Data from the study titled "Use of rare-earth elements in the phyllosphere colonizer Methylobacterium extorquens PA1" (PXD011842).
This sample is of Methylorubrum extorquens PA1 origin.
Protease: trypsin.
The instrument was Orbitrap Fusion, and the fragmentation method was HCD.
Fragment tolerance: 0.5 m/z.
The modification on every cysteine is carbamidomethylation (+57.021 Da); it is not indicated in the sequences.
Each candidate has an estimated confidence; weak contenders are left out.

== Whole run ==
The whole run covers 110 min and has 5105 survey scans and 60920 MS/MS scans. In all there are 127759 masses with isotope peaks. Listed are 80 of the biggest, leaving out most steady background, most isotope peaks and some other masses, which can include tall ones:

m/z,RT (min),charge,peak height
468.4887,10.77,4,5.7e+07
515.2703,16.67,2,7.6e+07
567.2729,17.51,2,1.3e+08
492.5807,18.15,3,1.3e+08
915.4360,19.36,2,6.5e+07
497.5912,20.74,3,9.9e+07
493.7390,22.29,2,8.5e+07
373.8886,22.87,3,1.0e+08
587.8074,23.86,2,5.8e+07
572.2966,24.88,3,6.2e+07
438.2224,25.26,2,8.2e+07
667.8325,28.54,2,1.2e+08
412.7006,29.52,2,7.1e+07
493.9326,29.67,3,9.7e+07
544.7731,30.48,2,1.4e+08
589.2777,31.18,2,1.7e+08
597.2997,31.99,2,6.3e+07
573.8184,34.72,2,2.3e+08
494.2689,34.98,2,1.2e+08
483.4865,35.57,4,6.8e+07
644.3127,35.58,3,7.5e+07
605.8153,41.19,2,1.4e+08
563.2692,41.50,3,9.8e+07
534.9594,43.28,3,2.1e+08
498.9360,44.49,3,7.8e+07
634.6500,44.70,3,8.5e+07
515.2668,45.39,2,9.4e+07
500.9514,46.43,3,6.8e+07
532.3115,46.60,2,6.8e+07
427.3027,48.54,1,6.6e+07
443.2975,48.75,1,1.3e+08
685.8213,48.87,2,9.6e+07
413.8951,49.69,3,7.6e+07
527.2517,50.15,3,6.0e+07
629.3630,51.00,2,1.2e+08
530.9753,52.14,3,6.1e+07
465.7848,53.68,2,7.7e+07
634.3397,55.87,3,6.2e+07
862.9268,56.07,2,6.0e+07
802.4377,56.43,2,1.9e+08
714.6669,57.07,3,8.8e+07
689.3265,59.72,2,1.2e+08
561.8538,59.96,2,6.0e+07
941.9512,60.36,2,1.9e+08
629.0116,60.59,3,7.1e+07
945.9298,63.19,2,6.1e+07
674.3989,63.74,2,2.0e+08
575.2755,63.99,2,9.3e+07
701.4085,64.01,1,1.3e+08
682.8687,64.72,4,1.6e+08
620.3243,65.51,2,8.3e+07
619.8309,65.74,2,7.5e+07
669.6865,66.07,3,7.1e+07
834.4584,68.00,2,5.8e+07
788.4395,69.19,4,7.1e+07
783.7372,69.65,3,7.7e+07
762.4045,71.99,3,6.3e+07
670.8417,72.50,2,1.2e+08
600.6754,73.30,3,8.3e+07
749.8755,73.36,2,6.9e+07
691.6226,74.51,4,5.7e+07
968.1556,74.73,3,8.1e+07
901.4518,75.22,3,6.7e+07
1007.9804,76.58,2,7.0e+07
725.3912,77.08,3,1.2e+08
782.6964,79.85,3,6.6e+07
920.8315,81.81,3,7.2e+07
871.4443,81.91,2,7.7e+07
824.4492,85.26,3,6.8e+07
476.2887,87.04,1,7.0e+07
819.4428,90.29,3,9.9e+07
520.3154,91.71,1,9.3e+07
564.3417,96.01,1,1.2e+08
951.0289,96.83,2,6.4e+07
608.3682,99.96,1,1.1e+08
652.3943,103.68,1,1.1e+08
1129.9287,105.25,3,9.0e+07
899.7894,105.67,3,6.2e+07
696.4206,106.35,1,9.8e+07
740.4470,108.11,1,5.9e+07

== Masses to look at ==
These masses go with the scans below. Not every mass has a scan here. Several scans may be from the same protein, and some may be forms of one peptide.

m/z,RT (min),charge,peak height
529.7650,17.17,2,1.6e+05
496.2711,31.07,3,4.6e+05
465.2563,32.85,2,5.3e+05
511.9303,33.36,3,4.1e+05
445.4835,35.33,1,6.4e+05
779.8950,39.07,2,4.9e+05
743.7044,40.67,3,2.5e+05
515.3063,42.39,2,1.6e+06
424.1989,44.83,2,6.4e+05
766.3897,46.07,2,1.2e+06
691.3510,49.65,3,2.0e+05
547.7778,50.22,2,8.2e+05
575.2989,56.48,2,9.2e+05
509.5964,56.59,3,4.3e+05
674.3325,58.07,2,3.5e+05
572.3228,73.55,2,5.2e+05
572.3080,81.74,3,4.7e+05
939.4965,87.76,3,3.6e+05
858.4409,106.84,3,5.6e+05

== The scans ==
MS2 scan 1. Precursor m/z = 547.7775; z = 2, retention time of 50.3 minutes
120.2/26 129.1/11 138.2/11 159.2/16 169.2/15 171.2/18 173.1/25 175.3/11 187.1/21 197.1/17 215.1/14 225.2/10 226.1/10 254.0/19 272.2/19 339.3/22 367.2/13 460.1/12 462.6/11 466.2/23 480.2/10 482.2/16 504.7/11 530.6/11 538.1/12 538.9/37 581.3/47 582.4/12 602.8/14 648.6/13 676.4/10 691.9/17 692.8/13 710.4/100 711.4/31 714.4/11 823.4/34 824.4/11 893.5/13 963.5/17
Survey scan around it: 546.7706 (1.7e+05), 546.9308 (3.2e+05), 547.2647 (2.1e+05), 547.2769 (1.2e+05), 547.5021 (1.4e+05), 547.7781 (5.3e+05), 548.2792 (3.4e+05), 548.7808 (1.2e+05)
Sequence: LGTLEDSFGR
Probability: 99%
Assignments: 175.3 is y1; 466.2 is y4; 581.3 is y5; 710.4 is y6; 823.4 is y7; 171.2 is b2; 272.2 is b3; 215.1 is y2-NH3; 963.5 is y9-H2O; 367.2 is b4-H2O; 538.9 is precursor-H2O²⁺; 120.2 is immonium F; 582.4 is y5 13C; 711.4 is y6 13C; 824.4 is y7 13C

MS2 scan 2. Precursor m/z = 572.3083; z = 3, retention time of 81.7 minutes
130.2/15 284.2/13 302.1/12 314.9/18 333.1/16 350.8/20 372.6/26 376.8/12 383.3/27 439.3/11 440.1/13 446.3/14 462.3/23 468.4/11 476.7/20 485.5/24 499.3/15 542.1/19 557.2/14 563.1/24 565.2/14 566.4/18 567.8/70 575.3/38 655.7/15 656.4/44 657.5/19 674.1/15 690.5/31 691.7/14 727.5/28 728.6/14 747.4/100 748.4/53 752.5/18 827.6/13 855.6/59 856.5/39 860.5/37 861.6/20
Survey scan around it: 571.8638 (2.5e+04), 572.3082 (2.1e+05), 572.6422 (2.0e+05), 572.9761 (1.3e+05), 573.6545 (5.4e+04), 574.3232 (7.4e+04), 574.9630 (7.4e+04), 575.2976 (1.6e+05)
Sequence: SLRDALAQIGDELSAR
Probability: 99%
Assignments: 333.1 is y3; 446.3 is y4; 575.3 is y5; 690.5 is y6; 747.4 is y7; 860.5 is y8; 656.4 is b6; 727.5 is b7; 855.6 is b8; 566.4 is precursor-H2O³⁺; 657.5 is b6 13C; 691.7 is y6 13C; 728.6 is b7 13C; 748.4 is y7 13C; 856.5 is b8 13C; 861.6 is y8 13C

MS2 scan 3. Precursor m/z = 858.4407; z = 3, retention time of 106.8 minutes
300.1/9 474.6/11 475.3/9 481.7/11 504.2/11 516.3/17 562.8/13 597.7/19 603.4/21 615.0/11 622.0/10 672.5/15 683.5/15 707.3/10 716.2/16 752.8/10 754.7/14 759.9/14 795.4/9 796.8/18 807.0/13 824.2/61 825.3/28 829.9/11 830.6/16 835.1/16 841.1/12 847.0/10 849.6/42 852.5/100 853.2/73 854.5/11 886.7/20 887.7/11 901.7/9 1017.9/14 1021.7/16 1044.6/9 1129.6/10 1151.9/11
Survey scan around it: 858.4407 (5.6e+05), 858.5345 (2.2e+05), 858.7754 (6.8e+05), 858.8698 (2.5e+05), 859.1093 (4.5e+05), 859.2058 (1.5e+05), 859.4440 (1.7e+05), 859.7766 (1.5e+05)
Sequence: TLADNAGAVAQSLSETGTGLIEALDR
Probability: 60%
Runners-up: something unlisted - 40%
Assignments: 474.6 is y4; 603.4 is y5; 886.7 is y8; 1044.6 is y10; 852.5 is precursor-H2O³⁺; 887.7 is y8 13C

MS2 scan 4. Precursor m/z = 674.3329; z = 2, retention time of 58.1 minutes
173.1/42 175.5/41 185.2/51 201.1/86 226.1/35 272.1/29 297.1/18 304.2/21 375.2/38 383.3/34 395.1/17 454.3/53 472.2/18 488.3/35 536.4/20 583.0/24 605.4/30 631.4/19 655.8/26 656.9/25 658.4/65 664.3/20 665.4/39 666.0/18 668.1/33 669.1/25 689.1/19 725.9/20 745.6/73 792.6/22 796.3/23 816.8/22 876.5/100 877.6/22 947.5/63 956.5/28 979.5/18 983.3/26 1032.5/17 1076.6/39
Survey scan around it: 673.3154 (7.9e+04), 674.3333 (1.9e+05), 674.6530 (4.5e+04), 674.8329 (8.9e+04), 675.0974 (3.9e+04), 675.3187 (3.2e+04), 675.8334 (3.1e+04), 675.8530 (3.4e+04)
Sequence: EAAEAMSGLLAER
Probability: 99%
Assignments: 304.2 is y2; 375.2 is y3; 488.3 is y4; 658.4 is y6; 745.6 is y7; 876.5 is y8; 947.5 is y9; 1076.6 is y10; 201.1 is b2; 272.1 is b3; 472.2 is b5; 454.3 is b5-H2O; 173.1 is a2; 665.4 is precursor-H2O²⁺; 877.6 is y8 13C

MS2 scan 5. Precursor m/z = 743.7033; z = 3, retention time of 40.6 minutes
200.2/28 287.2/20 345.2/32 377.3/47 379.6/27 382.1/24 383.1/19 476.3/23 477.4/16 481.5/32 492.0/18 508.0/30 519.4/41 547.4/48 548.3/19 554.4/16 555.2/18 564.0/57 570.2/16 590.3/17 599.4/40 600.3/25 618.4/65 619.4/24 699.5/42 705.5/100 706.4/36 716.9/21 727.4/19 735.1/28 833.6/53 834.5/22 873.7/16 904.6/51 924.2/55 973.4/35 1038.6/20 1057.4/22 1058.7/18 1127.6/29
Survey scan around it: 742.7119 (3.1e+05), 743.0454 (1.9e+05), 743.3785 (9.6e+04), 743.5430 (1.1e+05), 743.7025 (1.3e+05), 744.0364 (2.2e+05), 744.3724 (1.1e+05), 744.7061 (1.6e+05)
Sequence: MLHVAEETSGAAQAQSAAVTTR
Probability: 99%
Assignments: 377.3 is y3; 476.3 is y4; 547.4 is y5; 618.4 is y6; 705.5 is y7; 833.6 is y8; 904.6 is y9; 382.1 is b3; 564.0 is b11²⁺; 599.4 is b12²⁺; 590.3 is b12-H2O²⁺; 548.3 is y5 13C; 619.4 is y6 13C; 706.4 is y7 13C; 834.5 is y8 13C

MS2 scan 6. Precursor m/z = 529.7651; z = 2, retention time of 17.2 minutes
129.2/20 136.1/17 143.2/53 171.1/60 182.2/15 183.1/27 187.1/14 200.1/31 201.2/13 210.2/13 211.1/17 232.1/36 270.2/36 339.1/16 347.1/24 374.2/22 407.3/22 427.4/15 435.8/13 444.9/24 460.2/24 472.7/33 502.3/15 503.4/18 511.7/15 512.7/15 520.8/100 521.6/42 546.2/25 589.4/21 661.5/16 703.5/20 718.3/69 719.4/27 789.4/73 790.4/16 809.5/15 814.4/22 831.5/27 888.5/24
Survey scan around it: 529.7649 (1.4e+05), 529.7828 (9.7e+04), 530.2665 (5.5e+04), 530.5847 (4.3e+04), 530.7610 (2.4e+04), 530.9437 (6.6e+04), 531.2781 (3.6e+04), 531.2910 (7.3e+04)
Sequence: QVQNEIDGR
Probability: 99%
Assignments: 232.1 is y2; 347.1 is y3; 460.2 is y4; 589.4 is y5; 703.5 is y6; 831.5 is y7; 814.4 is y7-NH3; 210.2 is b2-H2O; 211.1 is b2-NH3; 339.1 is b3-NH3; 809.5 is b7-H2O; 200.1 is a2; 520.8 is precursor-H2O²⁺

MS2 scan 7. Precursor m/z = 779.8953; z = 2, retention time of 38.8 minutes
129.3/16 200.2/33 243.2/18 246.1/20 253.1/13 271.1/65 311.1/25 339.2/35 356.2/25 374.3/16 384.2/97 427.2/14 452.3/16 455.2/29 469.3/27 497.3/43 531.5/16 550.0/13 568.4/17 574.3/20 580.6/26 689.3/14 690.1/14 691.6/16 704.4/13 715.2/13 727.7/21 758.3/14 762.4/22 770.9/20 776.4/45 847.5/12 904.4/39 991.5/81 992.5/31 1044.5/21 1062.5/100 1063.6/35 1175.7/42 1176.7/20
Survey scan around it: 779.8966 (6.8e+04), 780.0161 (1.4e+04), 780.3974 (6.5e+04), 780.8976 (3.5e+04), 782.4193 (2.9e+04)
Sequence: GAAALIASQSDEAQAR
Probability: 99%
Assignments: 246.1 is y2; 374.3 is y3; 574.3 is y5; 689.3 is y6; 776.4 is y7; 904.4 is y8; 991.5 is y9; 1062.5 is y10; 1175.7 is y11; 129.3 is b2; 200.2 is b3; 271.1 is b4; 384.2 is b5; 497.3 is b6; 568.4 is b7; 758.3 is y7-H2O; 1044.5 is y10-H2O; 253.1 is b4-H2O; 243.2 is a4; 469.3 is a6; 356.2 is y3-H2O or a5; 770.9 is precursor-H2O²⁺; 992.5 is y9 13C; 1063.6 is y10 13C; 1176.7 is y11 13C

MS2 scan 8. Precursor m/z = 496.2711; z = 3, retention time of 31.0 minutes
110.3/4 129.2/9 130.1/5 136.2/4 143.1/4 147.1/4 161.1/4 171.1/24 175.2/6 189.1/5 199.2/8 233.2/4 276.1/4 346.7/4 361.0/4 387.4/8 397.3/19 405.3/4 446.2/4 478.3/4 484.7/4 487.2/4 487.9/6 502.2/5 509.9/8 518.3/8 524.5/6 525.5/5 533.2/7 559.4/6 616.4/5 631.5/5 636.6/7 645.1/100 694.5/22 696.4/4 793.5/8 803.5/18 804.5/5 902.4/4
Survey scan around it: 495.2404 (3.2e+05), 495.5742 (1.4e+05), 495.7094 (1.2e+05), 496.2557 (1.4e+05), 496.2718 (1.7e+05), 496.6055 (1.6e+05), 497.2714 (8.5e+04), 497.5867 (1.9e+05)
Sequence: VVGNVSTRGDDLVR
Probability: 99%
Assignments: 175.2 is y1; 387.4 is y3; 502.2 is y4; 509.9 is y9²⁺; 559.4 is y10²⁺; 616.4 is y11²⁺; 645.1 is y12²⁺; 694.5 is y13²⁺; 199.2 is b2; 171.1 is a2

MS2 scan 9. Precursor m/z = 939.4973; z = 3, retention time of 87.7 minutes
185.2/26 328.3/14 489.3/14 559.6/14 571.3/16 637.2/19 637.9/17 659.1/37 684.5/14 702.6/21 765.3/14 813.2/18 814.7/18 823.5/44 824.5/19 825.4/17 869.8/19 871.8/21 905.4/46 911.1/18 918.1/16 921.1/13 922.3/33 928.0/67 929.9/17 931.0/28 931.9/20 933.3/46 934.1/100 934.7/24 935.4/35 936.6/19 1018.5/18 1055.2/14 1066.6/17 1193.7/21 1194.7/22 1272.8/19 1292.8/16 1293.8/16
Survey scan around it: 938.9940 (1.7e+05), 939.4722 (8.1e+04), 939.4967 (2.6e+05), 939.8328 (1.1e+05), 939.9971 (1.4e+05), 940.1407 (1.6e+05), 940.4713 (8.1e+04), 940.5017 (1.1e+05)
Sequence: unknown

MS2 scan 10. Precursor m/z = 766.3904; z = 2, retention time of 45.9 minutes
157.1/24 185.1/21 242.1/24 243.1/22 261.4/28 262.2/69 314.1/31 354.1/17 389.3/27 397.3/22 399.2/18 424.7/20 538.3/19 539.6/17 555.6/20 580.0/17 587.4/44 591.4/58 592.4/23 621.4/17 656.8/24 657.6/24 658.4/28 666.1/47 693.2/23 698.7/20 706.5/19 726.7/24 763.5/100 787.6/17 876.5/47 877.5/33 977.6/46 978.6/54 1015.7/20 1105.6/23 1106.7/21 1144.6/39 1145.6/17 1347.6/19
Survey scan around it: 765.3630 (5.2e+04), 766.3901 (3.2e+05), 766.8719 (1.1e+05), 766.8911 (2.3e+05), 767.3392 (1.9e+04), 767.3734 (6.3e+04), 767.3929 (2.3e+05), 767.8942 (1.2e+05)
Sequence: IAGNAQTLGDTLDSR
Probability: 99%
Assignments: 262.2 is y2; 591.4 is y5; 706.5 is y6; 763.5 is y7; 876.5 is y8; 977.6 is y9; 1105.6 is y10; 1347.6 is y13; 185.1 is b2; 242.1 is b3; 580.0 is y11-H2O²⁺; 538.3 is b6-NH3; 157.1 is y1-H2O or a2; 592.4 is y5 13C; 877.5 is y8 13C

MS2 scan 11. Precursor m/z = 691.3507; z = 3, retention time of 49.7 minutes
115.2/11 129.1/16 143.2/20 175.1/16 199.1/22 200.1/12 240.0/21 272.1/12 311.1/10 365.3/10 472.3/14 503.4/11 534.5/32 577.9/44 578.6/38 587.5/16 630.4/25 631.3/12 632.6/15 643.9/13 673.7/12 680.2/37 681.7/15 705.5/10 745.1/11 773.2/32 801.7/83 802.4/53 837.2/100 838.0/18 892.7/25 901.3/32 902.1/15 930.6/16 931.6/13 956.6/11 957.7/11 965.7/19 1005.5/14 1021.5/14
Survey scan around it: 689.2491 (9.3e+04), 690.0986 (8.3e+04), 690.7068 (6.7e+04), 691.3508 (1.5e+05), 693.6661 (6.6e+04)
Sequence: AAEQAGGEVGGRTESALEALR
Probability: 90%
Assignments: 175.1 is y1; 630.4 is y12²⁺; 680.2 is y13²⁺; 773.2 is y15²⁺; 801.7 is y16²⁺; 837.2 is y17²⁺; 901.3 is y18²⁺; 965.7 is y19²⁺; 143.2 is b2; 272.1 is b3; 956.6 is y19-H2O²⁺

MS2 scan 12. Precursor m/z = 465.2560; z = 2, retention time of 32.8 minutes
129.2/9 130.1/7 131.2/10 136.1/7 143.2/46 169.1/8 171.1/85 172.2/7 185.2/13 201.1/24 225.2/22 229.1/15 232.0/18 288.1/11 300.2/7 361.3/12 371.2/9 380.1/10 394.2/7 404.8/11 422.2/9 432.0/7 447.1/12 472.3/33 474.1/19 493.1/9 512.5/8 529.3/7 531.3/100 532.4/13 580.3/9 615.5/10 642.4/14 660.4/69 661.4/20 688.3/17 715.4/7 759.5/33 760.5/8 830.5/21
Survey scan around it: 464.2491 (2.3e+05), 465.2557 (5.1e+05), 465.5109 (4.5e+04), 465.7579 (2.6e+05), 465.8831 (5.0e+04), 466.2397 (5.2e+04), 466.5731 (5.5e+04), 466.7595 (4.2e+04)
Sequence: VAVEGLEGR
Probability: 99%
Assignments: 361.3 is y3; 531.3 is y5; 660.4 is y6; 759.5 is y7; 830.5 is y8; 171.1 is b2; 642.4 is y6-H2O; 143.2 is a2; 532.4 is y5 13C; 661.4 is y6 13C; 760.5 is y7 13C

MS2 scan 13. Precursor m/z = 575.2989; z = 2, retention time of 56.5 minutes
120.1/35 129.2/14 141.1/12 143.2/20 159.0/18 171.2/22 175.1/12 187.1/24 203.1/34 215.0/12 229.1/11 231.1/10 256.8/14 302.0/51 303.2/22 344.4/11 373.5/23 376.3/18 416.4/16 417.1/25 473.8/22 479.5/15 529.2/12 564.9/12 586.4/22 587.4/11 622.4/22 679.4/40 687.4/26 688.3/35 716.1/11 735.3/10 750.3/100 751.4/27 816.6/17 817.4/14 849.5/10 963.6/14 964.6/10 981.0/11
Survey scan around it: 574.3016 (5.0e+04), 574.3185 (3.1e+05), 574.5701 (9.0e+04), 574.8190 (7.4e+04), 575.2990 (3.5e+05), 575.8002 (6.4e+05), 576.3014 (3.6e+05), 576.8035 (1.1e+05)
Sequence: GEFETGLGALR
Probability: 99%
Assignments: 175.1 is y1; 416.4 is y4; 586.4 is y6; 687.4 is y7; 344.4 is y7²⁺; 816.6 is y8; 963.6 is y9; 187.1 is b2; 120.1 is immonium F; 587.4 is y6 13C; 964.6 is y9 13C

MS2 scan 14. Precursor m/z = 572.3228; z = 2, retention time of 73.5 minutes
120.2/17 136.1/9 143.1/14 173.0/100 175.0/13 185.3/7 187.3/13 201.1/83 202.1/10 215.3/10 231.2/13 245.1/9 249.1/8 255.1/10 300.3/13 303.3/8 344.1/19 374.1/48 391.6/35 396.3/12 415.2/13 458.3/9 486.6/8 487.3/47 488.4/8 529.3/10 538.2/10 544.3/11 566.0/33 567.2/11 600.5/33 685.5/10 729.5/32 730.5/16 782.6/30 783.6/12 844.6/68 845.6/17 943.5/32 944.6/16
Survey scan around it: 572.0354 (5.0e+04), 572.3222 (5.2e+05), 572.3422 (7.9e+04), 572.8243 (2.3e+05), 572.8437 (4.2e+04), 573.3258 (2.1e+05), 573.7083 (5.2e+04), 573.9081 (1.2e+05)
Sequence: SLVDELIAQR
Probability: 99%
Assignments: 175.0 is y1; 303.3 is y2; 374.1 is y3; 487.3 is y4; 600.5 is y5; 729.5 is y6; 844.6 is y7; 943.5 is y8; 201.1 is b2; 300.3 is b3; 415.2 is b4; 544.3 is b5; 173.0 is a2; 488.4 is y4 13C; 730.5 is y6 13C; 845.6 is y7 13C; 944.6 is y8 13C

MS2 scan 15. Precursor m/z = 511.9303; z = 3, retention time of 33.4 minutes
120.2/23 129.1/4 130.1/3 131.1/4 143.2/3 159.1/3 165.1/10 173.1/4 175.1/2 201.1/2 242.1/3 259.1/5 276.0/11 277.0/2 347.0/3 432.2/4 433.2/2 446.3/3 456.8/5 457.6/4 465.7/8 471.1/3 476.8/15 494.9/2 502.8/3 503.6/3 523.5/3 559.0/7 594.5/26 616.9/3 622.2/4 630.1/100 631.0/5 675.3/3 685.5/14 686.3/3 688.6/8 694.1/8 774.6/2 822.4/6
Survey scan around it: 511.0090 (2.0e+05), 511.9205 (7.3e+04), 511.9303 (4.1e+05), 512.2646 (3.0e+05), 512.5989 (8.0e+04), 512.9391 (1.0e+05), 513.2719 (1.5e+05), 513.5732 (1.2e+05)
Sequence: FQAAADRVGGELGSR
Probability: 99%
Assignments: 175.1 is y1; 432.2 is y4; 675.3 is y7; 465.7 is y9²⁺; 523.5 is y10²⁺; 559.0 is y11²⁺; 594.5 is y12²⁺; 630.1 is y13²⁺; 694.1 is y14²⁺; 276.0 is b2; 347.0 is b3; 259.1 is b2-NH3; 471.1 is b5-H2O; 120.2 is immonium F

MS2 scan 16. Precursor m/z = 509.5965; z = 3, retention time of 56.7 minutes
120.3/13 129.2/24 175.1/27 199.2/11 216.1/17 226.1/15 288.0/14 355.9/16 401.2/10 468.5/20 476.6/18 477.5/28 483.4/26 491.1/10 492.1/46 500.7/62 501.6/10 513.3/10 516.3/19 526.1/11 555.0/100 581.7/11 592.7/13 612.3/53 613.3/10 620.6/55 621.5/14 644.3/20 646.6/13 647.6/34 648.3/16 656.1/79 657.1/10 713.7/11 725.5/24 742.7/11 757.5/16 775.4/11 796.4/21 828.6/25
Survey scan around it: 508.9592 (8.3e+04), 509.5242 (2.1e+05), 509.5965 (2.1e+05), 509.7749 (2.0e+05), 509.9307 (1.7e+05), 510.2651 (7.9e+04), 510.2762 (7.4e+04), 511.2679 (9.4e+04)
Sequence: TNQSMHALQDLLR
Probability: 99%
Assignments: 175.1 is y1; 401.2 is y3; 516.3 is y4; 644.3 is y5; 757.5 is y6; 828.6 is y7; 483.4 is y8²⁺; 592.7 is y10²⁺; 656.1 is y11²⁺; 713.7 is y12²⁺; 216.1 is b2; 620.6 is b11²⁺; 647.6 is y11-H2O²⁺; 555.0 is b10-H2O²⁺

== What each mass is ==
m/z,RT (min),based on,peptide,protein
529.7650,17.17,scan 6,QVQNEIDGR,Apolipoprotein A1/A4/E (A0AAX3WDI4)
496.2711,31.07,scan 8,VVGNVSTRGDDLVR,Apolipoprotein A1/A4/E (A0AAX3WDI4)
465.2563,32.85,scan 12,VAVEGLEGR,Apolipoprotein A1/A4/E (A0AAX3WDI4)
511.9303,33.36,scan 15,FQAAADRVGGELGSR,Apolipoprotein A1/A4/E (A0AAX3WDI4)
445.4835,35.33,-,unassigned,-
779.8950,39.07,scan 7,GAAALIASQSDEAQAR,Apolipoprotein A1/A4/E (A0AAX3WDI4)
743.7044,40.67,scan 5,MLHVAEETSGAAQAQSAAVTTR,a variant or close relative of Apolipoprotein A1/A4/E (A0AAX3WDI4)
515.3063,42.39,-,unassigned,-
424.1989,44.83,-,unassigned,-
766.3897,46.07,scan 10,IAGNAQTLGDTLDSR,Apolipoprotein A1/A4/E (A0AAX3WDI4)
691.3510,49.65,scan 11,AAEQAGGEVGGRTESALEALR,Apolipoprotein A1/A4/E (A0AAX3WDI4)
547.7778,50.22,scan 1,LGTLEDSFGR,Apolipoprotein A1/A4/E (A0AAX3WDI4)
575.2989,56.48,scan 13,GEFETGLGALR,Apolipoprotein A1/A4/E (A0AAX3WDI4)
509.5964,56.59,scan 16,TNQSMHALQDLLR,Apolipoprotein A1/A4/E (A0AAX3WDI4)
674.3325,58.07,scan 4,EAAEAMSGLLAER,Apolipoprotein A1/A4/E (A0AAX3WDI4)
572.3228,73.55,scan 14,SLVDELIAQR,Apolipoprotein A1/A4/E (A0AAX3WDI4)
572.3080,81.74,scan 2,SLRDALAQIGDELSAR,Apolipoprotein A1/A4/E (A0AAX3WDI4)
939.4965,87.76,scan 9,unassigned,-
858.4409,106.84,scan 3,TLADNAGAVAQSLSETGTGLIEALDR (uncertain),"Apolipoprotein A1/A4/E (A0AAX3WDI4), if the peptide is right"

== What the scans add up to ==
- Scans 1, 2, 4, 5, 6, 7, 8, 10, 11, 12, 13, 14, 15 and 16: 14 peptides of Apolipoprotein A1/A4/E (KEC54_25680, A0AAX3WDI4, Methylorubrum extorquens) or of its close relatives. Scan 3 may belong here too.